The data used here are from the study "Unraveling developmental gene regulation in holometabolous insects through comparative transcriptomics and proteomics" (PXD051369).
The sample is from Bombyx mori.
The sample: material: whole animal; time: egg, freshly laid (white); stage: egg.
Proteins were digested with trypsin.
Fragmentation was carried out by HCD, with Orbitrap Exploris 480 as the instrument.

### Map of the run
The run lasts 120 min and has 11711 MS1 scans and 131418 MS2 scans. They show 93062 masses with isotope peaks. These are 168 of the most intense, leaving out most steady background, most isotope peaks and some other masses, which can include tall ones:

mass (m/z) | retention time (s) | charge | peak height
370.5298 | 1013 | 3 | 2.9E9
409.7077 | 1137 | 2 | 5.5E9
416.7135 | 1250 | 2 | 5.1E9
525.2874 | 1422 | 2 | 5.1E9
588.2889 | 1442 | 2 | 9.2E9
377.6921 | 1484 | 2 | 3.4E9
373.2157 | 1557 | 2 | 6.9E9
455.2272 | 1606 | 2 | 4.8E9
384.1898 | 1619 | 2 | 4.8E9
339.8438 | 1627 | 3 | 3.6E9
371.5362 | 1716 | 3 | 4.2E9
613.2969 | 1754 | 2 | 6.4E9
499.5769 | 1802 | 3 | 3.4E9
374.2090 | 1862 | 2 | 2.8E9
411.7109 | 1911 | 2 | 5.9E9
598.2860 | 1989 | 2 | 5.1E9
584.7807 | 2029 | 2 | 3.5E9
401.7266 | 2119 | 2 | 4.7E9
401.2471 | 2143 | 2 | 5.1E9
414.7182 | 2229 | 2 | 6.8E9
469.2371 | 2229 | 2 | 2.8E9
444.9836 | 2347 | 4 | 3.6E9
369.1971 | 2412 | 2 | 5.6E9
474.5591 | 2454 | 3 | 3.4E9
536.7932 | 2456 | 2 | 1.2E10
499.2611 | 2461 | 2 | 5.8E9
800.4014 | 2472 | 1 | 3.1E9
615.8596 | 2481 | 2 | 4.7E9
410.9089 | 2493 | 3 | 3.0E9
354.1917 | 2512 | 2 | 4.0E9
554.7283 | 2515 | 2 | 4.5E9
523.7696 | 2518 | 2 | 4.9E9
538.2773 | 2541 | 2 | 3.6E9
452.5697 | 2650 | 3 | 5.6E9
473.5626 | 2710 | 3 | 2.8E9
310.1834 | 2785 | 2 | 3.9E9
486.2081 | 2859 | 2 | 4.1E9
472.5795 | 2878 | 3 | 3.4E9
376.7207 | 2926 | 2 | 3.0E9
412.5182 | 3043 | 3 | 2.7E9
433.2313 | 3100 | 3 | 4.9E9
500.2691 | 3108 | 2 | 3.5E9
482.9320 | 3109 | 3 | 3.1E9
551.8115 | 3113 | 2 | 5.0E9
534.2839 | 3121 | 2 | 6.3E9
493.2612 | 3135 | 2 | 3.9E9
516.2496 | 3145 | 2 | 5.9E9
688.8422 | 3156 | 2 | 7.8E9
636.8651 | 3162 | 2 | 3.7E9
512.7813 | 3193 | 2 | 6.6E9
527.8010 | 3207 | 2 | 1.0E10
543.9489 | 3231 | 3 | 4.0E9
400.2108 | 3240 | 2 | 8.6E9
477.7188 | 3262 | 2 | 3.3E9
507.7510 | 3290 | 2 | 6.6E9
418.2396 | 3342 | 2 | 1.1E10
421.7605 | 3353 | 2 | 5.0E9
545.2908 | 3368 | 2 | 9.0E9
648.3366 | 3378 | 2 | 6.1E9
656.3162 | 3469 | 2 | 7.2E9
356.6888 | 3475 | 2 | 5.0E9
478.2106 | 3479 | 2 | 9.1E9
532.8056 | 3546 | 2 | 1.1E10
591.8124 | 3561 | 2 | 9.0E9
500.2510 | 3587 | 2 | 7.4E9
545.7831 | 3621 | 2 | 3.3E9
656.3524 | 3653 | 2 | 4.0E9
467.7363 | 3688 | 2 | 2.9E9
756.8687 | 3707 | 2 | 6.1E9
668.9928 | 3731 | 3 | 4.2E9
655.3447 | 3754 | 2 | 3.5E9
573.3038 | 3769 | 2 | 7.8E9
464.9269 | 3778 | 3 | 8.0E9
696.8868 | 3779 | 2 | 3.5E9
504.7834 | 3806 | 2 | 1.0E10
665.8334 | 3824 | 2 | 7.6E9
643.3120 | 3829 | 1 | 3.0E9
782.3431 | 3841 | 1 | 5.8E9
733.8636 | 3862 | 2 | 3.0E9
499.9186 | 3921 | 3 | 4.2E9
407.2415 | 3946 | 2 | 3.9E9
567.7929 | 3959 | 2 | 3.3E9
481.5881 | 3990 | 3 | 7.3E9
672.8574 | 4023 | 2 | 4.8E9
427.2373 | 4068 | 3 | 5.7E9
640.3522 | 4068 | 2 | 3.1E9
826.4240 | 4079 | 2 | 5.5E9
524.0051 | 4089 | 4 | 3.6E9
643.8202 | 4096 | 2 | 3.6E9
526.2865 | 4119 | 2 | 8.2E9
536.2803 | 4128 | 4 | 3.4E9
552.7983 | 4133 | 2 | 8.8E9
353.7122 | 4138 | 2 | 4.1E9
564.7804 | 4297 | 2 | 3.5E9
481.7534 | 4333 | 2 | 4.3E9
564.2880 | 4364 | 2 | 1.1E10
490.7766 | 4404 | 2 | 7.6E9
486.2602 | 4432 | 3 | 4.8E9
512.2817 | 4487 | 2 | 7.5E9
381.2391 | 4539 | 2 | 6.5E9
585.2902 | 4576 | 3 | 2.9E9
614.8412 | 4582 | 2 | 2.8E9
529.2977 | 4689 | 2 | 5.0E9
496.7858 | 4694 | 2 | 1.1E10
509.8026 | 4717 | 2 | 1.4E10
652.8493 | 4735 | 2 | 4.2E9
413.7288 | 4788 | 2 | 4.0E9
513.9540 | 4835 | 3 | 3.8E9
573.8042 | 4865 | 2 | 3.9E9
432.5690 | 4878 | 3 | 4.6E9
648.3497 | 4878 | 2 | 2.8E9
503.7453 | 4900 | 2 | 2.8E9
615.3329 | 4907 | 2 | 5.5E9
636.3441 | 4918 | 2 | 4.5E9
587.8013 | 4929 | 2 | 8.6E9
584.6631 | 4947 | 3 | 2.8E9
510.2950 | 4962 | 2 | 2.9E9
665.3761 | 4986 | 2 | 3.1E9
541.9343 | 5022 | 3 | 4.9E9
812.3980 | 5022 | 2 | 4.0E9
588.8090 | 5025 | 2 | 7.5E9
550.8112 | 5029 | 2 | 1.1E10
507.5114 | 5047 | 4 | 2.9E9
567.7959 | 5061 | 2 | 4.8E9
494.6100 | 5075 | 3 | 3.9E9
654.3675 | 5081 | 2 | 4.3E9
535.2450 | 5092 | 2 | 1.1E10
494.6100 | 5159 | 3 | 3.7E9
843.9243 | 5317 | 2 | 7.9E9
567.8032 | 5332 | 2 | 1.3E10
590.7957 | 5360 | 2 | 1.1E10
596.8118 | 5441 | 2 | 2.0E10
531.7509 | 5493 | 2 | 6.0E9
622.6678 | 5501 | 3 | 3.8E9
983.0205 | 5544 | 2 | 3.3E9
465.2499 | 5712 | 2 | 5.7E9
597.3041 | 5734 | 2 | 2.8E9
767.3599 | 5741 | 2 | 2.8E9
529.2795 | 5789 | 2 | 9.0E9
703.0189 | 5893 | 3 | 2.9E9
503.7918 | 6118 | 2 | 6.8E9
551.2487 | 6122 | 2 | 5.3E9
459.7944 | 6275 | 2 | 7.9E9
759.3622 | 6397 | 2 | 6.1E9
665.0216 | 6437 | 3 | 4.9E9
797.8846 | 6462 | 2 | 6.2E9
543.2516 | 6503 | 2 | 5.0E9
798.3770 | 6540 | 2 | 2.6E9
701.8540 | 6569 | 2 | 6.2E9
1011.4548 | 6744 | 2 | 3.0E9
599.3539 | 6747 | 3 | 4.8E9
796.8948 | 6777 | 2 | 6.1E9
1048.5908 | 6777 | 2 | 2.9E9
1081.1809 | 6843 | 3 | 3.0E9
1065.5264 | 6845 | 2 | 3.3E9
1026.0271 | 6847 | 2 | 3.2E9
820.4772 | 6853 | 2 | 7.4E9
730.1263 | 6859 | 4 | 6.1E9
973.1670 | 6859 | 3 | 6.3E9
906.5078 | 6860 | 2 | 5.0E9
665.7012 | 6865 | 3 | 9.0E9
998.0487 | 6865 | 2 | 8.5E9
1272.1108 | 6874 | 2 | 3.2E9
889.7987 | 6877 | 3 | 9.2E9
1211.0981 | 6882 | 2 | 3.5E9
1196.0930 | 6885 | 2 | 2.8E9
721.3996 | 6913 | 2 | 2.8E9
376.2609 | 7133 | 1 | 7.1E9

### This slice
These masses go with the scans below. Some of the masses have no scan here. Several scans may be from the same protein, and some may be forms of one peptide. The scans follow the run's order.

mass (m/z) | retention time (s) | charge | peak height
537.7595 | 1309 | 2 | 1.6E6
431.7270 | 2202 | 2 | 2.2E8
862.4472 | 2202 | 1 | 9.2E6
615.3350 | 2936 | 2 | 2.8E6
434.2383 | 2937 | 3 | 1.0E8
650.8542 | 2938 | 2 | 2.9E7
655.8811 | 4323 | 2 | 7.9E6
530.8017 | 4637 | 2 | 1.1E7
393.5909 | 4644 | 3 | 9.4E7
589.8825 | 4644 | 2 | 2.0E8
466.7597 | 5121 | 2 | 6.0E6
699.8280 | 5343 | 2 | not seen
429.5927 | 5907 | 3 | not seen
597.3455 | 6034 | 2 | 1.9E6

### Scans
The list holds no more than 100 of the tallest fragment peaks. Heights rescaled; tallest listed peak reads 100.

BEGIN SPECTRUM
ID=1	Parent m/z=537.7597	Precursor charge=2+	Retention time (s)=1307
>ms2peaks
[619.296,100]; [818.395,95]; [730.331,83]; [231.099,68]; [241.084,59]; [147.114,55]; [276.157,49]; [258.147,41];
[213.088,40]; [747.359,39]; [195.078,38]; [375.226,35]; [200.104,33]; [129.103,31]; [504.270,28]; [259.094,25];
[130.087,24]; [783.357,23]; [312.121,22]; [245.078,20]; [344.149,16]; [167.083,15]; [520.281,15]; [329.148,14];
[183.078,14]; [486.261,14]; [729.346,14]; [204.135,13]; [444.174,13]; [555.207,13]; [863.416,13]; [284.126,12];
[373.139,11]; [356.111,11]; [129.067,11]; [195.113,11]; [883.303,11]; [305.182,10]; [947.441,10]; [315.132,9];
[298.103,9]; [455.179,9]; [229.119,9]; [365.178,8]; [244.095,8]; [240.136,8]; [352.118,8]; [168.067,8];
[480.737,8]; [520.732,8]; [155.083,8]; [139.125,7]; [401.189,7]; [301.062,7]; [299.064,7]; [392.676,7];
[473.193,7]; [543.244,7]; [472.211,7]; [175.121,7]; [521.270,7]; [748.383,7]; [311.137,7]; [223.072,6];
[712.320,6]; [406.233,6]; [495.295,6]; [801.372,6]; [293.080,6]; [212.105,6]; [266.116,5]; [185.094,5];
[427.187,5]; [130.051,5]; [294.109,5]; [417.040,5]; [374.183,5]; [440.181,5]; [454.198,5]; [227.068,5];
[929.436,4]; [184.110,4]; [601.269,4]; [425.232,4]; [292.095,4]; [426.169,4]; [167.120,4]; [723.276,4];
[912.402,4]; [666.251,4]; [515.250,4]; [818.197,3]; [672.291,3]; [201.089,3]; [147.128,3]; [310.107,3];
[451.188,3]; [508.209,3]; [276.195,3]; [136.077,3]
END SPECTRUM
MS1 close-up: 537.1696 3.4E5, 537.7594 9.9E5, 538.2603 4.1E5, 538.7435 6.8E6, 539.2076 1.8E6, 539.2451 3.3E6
Candidates:
1. NPDEVNTTGK - very likely, 90%
What each peak is: 129.103 is y_1-18, 130.087 is y_1-17, 147.114 is y_1, 184.110 is a_2, 195.078 is b_2-17, 204.135 is y_2, 212.105 is b_2, 305.182 is y_3, 310.107 is b_3-17, 406.233 is y_4, 480.737 is y_9^2, 520.281 is y_5, 748.383 is y_7, 863.416 is y_8
Probably mixed in: EEAQDEVEK (2+), giving 259.094 is b_2, 276.157 is y_2, 375.226 is y_3, 504.270 is y_4, 619.296 is y_5, 747.359 is y_6, 818.395 is y_7, 947.441 is y_8

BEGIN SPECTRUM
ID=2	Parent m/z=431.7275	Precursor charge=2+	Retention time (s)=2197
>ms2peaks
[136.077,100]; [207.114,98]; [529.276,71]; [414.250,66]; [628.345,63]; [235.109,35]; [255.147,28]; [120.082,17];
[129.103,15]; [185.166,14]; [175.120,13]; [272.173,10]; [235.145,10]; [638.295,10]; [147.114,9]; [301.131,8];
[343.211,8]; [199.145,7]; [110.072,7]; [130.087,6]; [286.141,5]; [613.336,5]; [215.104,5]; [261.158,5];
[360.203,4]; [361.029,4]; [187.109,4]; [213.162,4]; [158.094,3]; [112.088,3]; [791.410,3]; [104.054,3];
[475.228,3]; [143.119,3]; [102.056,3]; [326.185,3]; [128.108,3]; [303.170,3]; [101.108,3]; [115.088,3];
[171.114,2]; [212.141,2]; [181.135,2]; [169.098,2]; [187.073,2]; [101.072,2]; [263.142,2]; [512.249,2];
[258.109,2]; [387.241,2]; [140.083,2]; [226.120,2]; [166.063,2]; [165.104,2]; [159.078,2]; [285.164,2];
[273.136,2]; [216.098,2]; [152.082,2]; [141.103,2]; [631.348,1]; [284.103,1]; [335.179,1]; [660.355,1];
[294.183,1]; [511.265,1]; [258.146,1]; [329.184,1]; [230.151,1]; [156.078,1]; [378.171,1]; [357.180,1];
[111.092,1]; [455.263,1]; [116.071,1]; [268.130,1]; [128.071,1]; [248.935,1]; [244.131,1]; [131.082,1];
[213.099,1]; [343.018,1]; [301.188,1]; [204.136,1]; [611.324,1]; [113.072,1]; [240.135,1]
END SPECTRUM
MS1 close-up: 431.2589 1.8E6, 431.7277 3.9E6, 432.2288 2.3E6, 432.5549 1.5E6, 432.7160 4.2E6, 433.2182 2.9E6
Candidates:
1. AYVDAAPR - near certain, 99%
What each peak is: 112.088 is imm R-17, 136.077 is imm Y, 141.103 is internal AP-28, 158.094 is y_1-17, 159.078 is internal DA-28, 169.098 is internal AP, 175.120 is y_1, 187.073 is internal DA, 187.109 is internal VD-28, 207.114 is a_2, 215.104 is internal VD, 235.109 is b_2, 235.145 is internal YV-28, 240.135 is internal AAP, 255.147 is y_2-17, 258.109 is internal DAA, 263.142 is internal YV, 272.173 is y_2, 286.141 is internal VDA, 326.185 is y_3-17, 343.211 is y_3, 357.180 is internal VDAA, 378.171 is internal YVD, 414.250 is y_4, 511.265 is y_5-18, 512.249 is y_5-17, 529.276 is y_5, 611.324 is y_6-17, 628.345 is y_6, 791.410 is y_7

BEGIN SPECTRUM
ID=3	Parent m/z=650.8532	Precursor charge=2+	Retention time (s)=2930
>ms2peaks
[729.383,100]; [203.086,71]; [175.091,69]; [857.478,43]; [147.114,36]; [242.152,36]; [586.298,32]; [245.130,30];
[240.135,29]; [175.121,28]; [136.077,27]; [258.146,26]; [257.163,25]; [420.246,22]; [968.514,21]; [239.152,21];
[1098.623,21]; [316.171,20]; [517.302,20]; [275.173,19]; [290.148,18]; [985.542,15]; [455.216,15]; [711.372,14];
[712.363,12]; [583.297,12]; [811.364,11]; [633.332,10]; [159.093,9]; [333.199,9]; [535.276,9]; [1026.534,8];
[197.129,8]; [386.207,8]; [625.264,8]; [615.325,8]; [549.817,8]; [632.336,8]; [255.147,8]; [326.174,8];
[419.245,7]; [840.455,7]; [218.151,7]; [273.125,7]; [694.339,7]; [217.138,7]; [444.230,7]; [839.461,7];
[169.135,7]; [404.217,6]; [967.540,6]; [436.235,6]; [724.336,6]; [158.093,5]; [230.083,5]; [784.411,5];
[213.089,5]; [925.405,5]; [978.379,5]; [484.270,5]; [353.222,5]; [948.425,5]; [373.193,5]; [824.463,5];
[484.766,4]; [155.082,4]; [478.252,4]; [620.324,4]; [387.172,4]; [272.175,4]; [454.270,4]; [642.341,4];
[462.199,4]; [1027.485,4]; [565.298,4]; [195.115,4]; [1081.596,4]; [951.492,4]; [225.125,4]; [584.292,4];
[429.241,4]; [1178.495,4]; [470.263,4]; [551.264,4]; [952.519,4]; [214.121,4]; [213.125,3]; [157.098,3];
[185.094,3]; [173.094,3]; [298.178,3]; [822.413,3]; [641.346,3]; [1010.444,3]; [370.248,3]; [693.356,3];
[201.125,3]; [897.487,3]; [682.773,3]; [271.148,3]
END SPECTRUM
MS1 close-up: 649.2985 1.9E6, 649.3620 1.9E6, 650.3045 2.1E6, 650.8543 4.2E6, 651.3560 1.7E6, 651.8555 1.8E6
Candidates:
1. AMLQKPDLEQK - near certain, 99%
What each peak is: 147.114 is y_1, 175.091 is a_2, 185.094 is internal PD-28, 203.086 is b_2, 213.089 is internal PD, 242.152 is internal LQ, 257.163 is y_2-18, 258.146 is y_2-17, 275.173 is y_2, 316.171 is b_3, 326.174 is internal PDL, 370.248 is internal LQK, 373.193 is internal MLQ, 386.207 is y_3-18, 404.217 is y_3, 429.241 is y_7^2, 444.230 is b_4, 454.270 is internal KPDL, 455.216 is internal PDLE, 484.270 is y_8-18^2, 517.302 is y_4, 549.817 is y_9^2, 642.341 is precursor-17^2, 711.372 is y_6-18, 712.363 is y_6-17, 729.383 is y_6, 784.411 is b_7, 839.461 is y_7-18, 840.455 is y_7-17, 857.478 is y_7, 897.487 is b_8, 968.514 is y_8-17, 985.542 is y_8, 1026.534 is b_9, 1081.596 is y_9-17, 1098.623 is y_9

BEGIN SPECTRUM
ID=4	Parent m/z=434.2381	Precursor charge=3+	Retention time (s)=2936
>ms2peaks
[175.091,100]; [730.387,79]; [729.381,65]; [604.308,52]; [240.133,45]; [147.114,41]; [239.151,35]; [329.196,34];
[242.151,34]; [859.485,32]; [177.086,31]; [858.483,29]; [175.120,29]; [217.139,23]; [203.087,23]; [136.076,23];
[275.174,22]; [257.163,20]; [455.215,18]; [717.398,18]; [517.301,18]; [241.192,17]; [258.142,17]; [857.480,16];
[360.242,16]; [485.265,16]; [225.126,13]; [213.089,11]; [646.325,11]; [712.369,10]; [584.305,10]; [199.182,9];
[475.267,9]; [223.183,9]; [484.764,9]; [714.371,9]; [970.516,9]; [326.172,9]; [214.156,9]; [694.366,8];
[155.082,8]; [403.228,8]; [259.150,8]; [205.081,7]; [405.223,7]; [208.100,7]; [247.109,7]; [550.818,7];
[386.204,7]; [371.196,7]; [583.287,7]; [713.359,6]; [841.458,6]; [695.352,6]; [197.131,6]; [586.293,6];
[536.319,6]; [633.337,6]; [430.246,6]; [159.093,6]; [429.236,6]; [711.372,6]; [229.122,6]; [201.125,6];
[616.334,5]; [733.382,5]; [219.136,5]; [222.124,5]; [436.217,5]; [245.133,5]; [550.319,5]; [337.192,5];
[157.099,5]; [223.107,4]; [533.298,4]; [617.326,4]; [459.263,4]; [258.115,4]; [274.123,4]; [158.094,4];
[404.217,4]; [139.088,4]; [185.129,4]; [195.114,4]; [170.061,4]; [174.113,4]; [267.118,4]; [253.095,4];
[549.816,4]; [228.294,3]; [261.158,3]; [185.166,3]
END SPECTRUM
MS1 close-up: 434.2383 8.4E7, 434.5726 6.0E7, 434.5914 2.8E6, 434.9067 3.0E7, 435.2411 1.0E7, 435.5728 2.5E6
The same neutral mass as scan 3, at another charge and at about the same time. The peaks in common include that scan's b_2, y_1, y_2, y_3, y_4, y_6, y_7 and y_9^2.
Candidates:
1. AMLQKPDLEQK - near certain, 99%
What each peak is: 147.114 is y_1, 175.091 is a_2, 203.087 is b_2, 257.163 is y_2-18, 275.174 is y_2, 326.172 is internal PDL, 371.196 is internal LEQ, 386.204 is y_3-18, 404.217 is y_3, 455.215 is internal PDLE, 484.764 is y_8-17^2, 517.301 is y_4, 549.816 is y_9^2, 550.319 is y_9^2 isotope, 711.372 is y_6-18, 729.381 is y_6, 857.480 is y_7

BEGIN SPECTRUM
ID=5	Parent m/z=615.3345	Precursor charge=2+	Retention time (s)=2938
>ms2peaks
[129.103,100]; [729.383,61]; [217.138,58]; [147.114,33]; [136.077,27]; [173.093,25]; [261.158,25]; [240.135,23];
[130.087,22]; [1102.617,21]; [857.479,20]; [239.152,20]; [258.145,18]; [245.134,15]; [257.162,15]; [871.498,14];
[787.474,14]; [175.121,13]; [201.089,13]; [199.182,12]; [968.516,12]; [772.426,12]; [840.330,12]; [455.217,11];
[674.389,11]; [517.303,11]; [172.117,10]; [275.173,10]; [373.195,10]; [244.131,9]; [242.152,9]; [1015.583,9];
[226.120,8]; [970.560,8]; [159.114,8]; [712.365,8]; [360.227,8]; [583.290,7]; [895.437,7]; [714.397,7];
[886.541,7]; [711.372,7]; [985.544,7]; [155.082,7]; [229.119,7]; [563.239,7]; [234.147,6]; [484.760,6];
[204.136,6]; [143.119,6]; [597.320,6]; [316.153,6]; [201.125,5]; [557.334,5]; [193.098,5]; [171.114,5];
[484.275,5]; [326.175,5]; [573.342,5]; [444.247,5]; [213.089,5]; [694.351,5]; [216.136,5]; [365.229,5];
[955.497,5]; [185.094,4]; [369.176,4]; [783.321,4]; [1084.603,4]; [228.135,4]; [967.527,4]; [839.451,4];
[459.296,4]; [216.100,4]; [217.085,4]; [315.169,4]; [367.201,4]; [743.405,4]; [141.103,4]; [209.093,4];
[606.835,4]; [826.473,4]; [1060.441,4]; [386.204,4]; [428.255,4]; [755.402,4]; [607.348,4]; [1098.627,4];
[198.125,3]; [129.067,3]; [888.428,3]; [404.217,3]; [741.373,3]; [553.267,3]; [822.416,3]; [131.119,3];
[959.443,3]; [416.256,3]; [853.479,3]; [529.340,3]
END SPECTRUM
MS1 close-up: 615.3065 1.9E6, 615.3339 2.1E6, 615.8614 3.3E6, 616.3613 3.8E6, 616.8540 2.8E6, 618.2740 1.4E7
Relative to scan 3, this peptide measures about 71.04 Da lighter. The two peak together, so the shorter may have broken off the longer in the ion source. Shared peaks include that scan's y_1, y_2, y_3, y_4, y_6, y_7, y_8 and y_9. Shifted by that mass: scan 3's b_3 to 245.134 (b_2 here), b_4 to 373.195 (b_3 here), b_9 to 955.497 (b_8 here).
Candidates:
1. MLQKPDLEQK - near certain, 99%
What each peak is: 129.103 is y_1-18, 130.087 is y_1-17, 147.114 is y_1, 217.138 is a_2, 245.134 is b_2, 257.162 is y_2-18, 258.145 is y_2-17, 275.173 is y_2, 326.175 is internal PDL, 373.195 is b_3, 386.204 is y_3-18, 404.217 is y_3, 455.217 is internal PDLE, 484.760 is y_8-17^2, 517.303 is y_4, 711.372 is y_6-18, 729.383 is y_6, 857.479 is y_7, 955.497 is b_8, 967.527 is y_8-18, 968.516 is y_8-17, 985.544 is y_8, 1098.627 is y_9

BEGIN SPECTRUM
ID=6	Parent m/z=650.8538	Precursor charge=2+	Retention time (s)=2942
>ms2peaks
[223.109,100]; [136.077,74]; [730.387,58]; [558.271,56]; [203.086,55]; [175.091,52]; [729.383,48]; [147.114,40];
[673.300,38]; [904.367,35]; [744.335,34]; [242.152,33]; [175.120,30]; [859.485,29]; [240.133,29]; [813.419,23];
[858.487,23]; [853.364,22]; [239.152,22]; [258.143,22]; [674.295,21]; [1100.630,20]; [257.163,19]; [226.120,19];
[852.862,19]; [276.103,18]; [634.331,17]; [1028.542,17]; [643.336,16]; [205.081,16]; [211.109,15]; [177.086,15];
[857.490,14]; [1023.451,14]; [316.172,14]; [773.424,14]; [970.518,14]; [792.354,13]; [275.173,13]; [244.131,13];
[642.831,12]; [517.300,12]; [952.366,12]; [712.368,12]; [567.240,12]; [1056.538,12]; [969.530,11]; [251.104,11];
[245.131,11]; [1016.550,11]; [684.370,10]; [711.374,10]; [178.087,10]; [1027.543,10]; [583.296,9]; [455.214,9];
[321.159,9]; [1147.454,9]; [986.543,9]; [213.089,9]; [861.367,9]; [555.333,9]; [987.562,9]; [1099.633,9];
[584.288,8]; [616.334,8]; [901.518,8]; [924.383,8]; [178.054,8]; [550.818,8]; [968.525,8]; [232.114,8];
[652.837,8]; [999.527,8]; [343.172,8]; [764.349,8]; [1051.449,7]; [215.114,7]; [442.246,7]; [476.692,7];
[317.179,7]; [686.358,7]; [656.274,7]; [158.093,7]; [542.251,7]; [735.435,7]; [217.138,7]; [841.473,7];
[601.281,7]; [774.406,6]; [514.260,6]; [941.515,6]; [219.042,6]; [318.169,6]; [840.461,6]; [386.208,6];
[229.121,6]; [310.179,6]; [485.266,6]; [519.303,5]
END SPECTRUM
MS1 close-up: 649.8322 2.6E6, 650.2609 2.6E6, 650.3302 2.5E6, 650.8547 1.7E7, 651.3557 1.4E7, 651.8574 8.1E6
Same neutral mass as scan 4, at another charge and at about the same time. Recurring here: scan 4's b_2, y_1, y_2, y_4 and y_6.
Candidates:
1. AMLQKPDLEQK - near certain, 99%
What each peak is: 147.114 is y_1, 175.091 is a_2, 203.086 is b_2, 257.163 is y_2-18, 275.173 is y_2, 316.172 is b_3, 386.208 is y_3-18, 517.300 is y_4, 711.374 is y_6-18, 729.383 is y_6

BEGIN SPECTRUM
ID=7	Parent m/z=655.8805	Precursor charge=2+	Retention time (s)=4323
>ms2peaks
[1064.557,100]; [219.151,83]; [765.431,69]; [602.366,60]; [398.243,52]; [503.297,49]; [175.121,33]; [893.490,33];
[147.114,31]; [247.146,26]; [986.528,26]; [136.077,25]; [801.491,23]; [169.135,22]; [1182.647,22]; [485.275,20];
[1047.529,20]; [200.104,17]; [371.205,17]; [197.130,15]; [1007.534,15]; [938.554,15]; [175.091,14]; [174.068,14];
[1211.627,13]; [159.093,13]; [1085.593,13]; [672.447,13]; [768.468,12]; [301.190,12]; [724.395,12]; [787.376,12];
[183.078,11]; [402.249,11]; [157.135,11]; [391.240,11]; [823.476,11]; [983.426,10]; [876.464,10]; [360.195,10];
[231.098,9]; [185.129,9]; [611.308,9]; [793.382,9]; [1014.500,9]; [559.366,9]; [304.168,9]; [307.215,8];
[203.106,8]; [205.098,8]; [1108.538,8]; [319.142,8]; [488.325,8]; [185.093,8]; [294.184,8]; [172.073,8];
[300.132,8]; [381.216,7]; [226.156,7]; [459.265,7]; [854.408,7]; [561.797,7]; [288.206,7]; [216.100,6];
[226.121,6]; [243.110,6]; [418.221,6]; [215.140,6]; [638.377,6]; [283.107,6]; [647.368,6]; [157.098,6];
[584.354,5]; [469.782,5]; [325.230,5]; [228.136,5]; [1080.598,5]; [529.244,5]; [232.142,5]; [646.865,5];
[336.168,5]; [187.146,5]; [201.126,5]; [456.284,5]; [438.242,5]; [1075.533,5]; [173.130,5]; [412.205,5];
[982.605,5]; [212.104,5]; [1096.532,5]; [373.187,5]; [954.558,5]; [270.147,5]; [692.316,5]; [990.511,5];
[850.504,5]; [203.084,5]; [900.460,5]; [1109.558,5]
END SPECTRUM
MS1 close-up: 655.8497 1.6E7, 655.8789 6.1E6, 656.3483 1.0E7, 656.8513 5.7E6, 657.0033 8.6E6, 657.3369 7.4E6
Candidates:
1. KPVYVLTESFK - very likely, 90%
What each peak is: 136.077 is imm Y, 147.114 is y_1, 226.156 is b_2, 294.184 is y_2, 307.215 is b_3-18, 325.230 is b_3, 381.216 is y_3, 611.308 is y_5, 646.865 is precursor-18^2, 647.368 is precursor-17^2, 724.395 is y_6, 801.491 is b_7, 986.528 is y_8, 1085.593 is y_9, 1182.647 is y_10
Probably mixed in: VFGNQYVTNIR (2+), giving 175.121 is y_1, 247.146 is b_2, 288.206 is y_2, 304.168 is b_3, 402.249 is y_3, 503.297 is y_4, 602.366 is y_5, 765.431 is y_6, 893.490 is y_7, 1007.534 is y_8, 1064.557 is y_9, 1211.627 is y_10

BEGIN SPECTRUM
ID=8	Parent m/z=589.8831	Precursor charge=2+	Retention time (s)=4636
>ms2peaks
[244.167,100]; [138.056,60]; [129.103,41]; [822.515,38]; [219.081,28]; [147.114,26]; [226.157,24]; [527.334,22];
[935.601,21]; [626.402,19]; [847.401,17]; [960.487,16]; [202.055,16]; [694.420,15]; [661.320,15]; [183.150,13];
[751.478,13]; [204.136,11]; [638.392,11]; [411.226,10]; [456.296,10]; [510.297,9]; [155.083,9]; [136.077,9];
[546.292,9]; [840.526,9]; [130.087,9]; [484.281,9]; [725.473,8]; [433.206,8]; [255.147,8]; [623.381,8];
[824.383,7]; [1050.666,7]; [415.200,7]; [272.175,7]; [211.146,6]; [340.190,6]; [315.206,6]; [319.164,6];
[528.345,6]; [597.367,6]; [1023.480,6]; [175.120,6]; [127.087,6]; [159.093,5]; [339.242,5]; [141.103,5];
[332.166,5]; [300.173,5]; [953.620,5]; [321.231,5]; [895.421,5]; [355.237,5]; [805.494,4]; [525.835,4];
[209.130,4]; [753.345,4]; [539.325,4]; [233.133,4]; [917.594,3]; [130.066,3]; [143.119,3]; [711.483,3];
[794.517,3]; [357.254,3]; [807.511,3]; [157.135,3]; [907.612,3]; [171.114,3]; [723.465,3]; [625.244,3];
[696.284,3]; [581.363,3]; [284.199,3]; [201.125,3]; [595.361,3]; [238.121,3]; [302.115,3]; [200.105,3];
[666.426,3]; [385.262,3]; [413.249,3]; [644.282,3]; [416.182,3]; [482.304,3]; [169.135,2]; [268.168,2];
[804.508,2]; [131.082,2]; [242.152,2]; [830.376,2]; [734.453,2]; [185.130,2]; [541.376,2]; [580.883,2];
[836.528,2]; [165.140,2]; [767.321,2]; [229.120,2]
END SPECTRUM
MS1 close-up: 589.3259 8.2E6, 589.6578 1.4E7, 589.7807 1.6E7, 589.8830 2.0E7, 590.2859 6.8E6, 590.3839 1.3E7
Candidates:
1. KPIEAVLAIPK - near certain, 99%
What each peak is: 129.103 is y_1-18, 130.087 is y_1-17, 147.114 is y_1, 209.130 is b_2-17, 226.157 is b_2, 244.167 is y_2, 284.199 is internal AVL, 321.231 is b_3-18, 339.242 is b_3, 340.190 is internal PIE, 355.237 is internal AVLA, 357.254 is y_3, 411.226 is internal PIEA, 510.297 is internal PIEAV, 525.835 is y_10^2, 539.325 is b_5, 541.376 is y_5, 580.883 is precursor-18^2, 623.381 is internal PIEAVL, 638.392 is b_6, 711.483 is y_7, 734.453 is b_7-17, 751.478 is b_7, 794.517 is a_8, 804.508 is b_8-18, 805.494 is b_8-17, 822.515 is b_8, 840.526 is y_8, 907.612 is a_9, 917.594 is b_9-18, 935.601 is b_9, 953.620 is y_9, 1050.666 is y_10

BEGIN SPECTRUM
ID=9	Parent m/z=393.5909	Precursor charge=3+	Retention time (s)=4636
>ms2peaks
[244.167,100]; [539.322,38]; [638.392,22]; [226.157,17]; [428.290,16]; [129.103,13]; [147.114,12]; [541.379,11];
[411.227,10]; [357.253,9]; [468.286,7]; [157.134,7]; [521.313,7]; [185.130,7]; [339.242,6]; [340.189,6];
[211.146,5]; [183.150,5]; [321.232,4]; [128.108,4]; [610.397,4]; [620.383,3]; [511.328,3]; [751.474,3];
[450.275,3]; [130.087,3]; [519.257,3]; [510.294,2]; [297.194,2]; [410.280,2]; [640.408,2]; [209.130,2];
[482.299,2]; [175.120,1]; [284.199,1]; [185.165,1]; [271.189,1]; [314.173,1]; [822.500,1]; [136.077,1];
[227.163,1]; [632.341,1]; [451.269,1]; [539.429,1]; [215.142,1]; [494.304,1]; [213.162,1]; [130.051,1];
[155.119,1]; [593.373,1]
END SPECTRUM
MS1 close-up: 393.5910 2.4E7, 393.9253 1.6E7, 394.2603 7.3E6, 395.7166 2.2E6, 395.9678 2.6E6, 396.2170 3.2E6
The same neutral mass as scan 8, in a different charge state and at about the same time. Shared peaks include scan 8's b_3, b_5, b_6, b_7, y_1, y_2, y_3 and y_5.
Candidates:
1. KPIEAVLAIPK - near certain, 99%
What each peak is: 129.103 is y_1-18, 130.087 is y_1-17, 147.114 is y_1, 157.134 is internal LA-28, 183.150 is internal PI-28, 185.130 is internal LA, 185.165 is internal VL-28, 209.130 is b_2-17, 211.146 is internal PI, 213.162 is internal VL, 226.157 is b_2, 227.163 is b_2 isotope, 244.167 is y_2, 271.189 is y_5^2, 284.199 is internal AVL, 314.173 is internal IEA, 321.232 is b_3-18, 339.242 is b_3, 340.189 is internal PIE, 357.253 is y_3, 410.280 is y_4-18, 411.227 is internal PIEA, 428.290 is y_4, 450.275 is b_4-18, 468.286 is b_4, 510.294 is internal PIEAV, 511.328 is a_5, 521.313 is b_5-18, 539.322 is b_5, 541.379 is y_5, 610.397 is a_6, 620.383 is b_6-18, 638.392 is b_6, 751.474 is b_7

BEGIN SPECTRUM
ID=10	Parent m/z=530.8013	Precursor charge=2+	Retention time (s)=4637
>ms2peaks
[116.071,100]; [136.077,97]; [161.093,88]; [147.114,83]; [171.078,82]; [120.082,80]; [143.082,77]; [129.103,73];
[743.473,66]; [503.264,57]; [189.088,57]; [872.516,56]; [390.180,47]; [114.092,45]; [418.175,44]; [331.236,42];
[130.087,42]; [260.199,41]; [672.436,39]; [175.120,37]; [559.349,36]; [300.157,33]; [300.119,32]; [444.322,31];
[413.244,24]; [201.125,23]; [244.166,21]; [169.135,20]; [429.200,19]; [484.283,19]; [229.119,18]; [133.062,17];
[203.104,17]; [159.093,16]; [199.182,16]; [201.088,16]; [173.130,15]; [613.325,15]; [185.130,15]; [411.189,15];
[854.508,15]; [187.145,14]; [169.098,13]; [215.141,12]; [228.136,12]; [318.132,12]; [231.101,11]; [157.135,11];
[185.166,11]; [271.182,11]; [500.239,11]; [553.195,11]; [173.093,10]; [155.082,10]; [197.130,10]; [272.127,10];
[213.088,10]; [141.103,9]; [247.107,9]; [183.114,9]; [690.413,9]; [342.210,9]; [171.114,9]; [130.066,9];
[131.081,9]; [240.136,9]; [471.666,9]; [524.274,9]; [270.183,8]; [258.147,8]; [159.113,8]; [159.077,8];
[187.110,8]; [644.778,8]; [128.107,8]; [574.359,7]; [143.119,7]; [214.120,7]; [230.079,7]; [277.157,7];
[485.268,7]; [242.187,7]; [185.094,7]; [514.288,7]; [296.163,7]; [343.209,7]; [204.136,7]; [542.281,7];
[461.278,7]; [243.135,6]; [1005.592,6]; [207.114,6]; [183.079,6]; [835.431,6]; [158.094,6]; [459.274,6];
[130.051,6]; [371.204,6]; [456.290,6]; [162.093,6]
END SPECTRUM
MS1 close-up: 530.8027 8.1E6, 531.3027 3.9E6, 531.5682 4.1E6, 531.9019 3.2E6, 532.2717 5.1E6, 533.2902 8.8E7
Candidates:
1. STEALDIALK - near certain, 99%
What each peak is: 129.103 is y_1-18, 130.087 is y_1-17, 147.114 is y_1, 161.093 is a_2, 171.078 is b_2-18, 189.088 is b_2, 242.187 is y_2-18, 260.199 is y_2, 300.119 is b_3-18, 300.157 is internal ALD, 318.132 is b_3, 331.236 is y_3, 413.244 is internal ALDI, 429.200 is internal EALD, 444.322 is y_4, 559.349 is y_5, 672.436 is y_6, 743.473 is y_7, 854.508 is y_8-18, 872.516 is y_8

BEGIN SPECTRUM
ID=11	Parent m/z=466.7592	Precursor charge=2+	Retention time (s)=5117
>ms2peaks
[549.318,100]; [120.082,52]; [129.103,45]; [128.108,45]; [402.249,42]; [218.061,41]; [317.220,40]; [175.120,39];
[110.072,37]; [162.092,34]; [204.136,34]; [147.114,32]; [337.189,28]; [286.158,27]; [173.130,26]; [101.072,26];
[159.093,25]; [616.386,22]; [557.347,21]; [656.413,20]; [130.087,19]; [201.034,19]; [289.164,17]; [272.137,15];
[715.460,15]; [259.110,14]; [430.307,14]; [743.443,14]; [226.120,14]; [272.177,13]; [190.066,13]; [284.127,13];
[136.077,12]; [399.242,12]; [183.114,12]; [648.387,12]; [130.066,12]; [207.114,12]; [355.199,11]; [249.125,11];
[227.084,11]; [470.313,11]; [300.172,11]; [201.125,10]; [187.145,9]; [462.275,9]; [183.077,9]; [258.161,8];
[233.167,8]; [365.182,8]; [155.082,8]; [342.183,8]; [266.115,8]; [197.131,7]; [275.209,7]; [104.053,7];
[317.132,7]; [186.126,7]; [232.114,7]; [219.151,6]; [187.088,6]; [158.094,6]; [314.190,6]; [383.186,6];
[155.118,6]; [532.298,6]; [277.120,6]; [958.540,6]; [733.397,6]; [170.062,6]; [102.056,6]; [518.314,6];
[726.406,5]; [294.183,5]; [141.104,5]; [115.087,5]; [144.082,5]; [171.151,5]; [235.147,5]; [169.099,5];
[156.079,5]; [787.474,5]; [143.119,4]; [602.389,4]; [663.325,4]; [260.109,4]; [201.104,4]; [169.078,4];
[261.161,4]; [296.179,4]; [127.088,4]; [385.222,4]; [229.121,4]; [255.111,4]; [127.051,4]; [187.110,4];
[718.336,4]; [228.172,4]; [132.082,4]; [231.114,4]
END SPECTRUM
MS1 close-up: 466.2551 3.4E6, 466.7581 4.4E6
Candidates:
1. GC[Carbamidomethyl]VWILGK - near certain, 99%
What each peak is: 129.103 is y_1-18, 130.087 is y_1-17, 147.114 is y_1, 159.093 is imm W, 186.126 is y_2-18, 187.110 is y_2-17, 190.066 is a_2, 204.136 is y_2, 218.061 is b_2, 317.132 is b_3, 317.220 is y_3, 430.307 is y_4, 616.386 is y_5, 715.460 is y_6

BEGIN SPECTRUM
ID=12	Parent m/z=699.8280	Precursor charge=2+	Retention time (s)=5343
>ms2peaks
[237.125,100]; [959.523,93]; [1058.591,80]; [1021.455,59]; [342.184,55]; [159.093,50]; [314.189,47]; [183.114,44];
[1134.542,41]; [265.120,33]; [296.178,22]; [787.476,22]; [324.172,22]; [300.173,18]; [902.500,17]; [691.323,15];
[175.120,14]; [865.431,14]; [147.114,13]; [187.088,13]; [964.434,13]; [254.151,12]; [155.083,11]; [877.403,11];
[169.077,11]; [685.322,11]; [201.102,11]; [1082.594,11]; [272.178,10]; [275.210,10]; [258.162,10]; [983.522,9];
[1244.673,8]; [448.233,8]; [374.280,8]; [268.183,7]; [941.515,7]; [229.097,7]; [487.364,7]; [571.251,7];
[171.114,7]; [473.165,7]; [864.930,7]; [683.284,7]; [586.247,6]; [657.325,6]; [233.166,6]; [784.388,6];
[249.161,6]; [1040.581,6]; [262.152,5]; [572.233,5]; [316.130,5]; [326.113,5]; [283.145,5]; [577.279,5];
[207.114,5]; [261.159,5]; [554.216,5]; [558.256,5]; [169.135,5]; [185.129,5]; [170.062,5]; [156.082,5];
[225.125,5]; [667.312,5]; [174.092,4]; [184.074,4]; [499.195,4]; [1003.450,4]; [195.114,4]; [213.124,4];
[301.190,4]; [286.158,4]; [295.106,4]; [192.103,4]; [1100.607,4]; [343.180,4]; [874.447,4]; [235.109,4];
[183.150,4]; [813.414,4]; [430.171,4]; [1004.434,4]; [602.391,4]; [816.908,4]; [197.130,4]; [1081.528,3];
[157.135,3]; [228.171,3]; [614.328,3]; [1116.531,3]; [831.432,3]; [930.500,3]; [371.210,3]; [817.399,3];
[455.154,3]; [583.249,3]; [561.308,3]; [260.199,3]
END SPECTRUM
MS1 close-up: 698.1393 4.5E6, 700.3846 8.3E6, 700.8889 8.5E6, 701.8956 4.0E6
Candidates:
1. TYLGSWNEWSR - near certain, 99%
What each peak is: 159.093 is imm W, 175.120 is y_1, 237.125 is a_2, 262.152 is y_2, 265.120 is b_2, 448.233 is y_3, 577.279 is y_4, 691.323 is y_5, 877.403 is y_6, 964.434 is y_7, 1003.450 is y_8-18, 1004.434 is y_8-17, 1021.455 is y_8, 1116.531 is y_9-18, 1134.542 is y_9

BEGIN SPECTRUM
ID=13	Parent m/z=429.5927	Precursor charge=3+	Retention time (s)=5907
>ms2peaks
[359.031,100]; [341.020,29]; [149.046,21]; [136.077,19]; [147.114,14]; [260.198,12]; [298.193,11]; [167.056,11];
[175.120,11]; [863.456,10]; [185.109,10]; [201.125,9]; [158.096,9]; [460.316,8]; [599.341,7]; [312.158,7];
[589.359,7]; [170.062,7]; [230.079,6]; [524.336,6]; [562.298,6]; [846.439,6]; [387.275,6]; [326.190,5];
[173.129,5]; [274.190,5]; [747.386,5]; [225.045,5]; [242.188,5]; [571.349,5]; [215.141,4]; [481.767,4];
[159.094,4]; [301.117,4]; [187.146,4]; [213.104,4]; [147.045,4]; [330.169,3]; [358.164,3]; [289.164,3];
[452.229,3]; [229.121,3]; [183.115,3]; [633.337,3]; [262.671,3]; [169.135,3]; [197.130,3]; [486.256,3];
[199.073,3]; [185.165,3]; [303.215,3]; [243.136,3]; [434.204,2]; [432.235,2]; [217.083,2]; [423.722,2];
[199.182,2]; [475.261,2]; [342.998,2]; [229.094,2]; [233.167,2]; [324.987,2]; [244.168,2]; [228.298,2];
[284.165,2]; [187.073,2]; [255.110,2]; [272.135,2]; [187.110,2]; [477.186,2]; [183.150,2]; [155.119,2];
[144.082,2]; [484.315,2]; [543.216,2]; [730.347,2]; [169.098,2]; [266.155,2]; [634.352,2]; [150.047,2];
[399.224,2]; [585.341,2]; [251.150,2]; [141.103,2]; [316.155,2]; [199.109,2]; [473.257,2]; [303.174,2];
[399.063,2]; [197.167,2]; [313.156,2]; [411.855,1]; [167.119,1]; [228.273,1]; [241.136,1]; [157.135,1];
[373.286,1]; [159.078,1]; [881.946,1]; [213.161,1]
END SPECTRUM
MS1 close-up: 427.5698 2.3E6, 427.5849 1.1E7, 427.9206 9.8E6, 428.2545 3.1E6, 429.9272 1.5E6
Candidates:
1. LKLEDVESILK - very likely, 90%
What each peak is: 147.114 is y_1, 169.135 is b_3-18^2, 187.146 is y_3^2, 242.188 is b_2, 260.198 is y_2, 373.286 is y_3, 460.316 is y_4, 484.315 is b_4, 571.349 is y_5-18, 589.359 is y_5, 599.341 is b_5

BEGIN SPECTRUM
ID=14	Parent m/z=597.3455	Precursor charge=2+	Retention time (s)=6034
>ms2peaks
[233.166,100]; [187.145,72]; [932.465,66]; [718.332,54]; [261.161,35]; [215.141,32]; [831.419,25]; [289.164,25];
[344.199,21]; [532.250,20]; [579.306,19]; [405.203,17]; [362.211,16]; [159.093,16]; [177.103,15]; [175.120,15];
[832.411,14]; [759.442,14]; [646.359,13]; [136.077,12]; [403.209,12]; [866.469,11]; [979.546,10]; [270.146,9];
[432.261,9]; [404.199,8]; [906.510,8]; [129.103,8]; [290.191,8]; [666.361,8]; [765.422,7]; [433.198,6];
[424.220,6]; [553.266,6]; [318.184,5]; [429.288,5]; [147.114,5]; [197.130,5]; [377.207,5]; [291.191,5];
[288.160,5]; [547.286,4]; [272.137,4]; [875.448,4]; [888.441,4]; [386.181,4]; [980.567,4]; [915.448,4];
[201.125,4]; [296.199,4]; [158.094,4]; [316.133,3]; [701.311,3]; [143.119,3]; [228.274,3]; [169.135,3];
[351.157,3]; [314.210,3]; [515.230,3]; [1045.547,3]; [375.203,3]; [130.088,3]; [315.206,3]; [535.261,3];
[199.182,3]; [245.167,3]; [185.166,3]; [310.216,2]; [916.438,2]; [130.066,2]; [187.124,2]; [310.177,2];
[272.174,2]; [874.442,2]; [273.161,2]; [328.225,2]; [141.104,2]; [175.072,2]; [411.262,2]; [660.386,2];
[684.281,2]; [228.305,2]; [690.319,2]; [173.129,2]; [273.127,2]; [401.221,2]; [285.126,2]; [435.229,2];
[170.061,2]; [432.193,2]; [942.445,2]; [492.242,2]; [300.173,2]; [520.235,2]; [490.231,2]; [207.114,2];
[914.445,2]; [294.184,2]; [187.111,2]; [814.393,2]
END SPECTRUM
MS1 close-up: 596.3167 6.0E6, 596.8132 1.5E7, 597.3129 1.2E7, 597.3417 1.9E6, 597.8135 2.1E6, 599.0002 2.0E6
Candidates:
1. TLLTVIENYK - near certain, 99%
What each peak is: 129.103 is y_1-18, 130.088 is y_1-17, 136.077 is imm Y, 147.114 is y_1, 187.145 is a_2, 197.130 is b_2-18, 215.141 is b_2, 310.177 is y_2, 310.216 is b_3-18, 328.225 is b_3, 411.262 is b_4-18, 424.220 is y_3, 535.261 is y_4-18, 553.266 is y_4, 666.361 is y_5, 765.422 is y_6, 866.469 is y_7, 979.546 is y_8
Probably mixed in: FITLWENNR (2+), giving 175.120 is y_1, 261.161 is b_2, 289.164 is y_2, 362.211 is b_3, 403.209 is y_3, 532.250 is y_4, 718.332 is y_5, 831.419 is y_6, 932.465 is y_7, 1045.547 is y_8

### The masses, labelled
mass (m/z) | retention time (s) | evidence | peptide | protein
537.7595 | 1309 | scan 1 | NPDEVNTTGK | Rhodanese domain-containing protein (A0A8R1WN11)
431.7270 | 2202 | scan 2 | AYVDAAPR | GST sigma
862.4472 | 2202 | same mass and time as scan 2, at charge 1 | AYVDAAPR | GST sigma
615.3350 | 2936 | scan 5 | MLQKPDLEQK | GST sigma
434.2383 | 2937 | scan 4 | AMLQKPDLEQK | GST sigma
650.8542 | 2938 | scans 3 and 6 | AMLQKPDLEQK | GST sigma
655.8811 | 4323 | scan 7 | KPVYVLTESFK | Translation initiation factor eIF2B subunit alpha (Q0ZB82)
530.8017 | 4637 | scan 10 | STEALDIALK | Rhodanese domain-containing protein (A0A8R1WN11)
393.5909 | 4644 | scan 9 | KPIEAVLAIPK | GST sigma
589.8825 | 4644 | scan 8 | KPIEAVLAIPK | GST sigma
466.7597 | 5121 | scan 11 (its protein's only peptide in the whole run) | GC[Carbamidomethyl]VWILGK | Protease inhibitor (A0A8R2AHC9) (rests on one peptide)
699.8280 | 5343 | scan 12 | TYLGSWNEWSR | Rhodanese domain-containing protein (A0A8R1WN11)
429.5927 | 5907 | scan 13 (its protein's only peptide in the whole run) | LKLEDVESILK | Protein NDUFAF4 homolog (A0A8R2C997) (rests on one peptide)
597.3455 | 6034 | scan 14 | TLLTVIENYK | Translation initiation factor eIF2B subunit alpha (Q0ZB82)

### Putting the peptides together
- Scans 1, 10 and 12: 3 peptides of Rhodanese domain-containing protein (A0A8R1WN11). These scans cover residues 106-115, 164-173 and 181-191 of its 194 residues.
- Scans 2, 3, 4, 5, 6, 8 and 9: 4 peptides of glutathione transferase (GST sigma, Q5CCJ4). These scans cover residues 165-175, 181-191 and 194-201 of its 204 residues.
- Scans 7 and 14: 2 peptides of Translation initiation factor eIF2B subunit alpha (733081, Q0ZB82). These scans cover residues 29-38 and 225-235 of its 303 residues.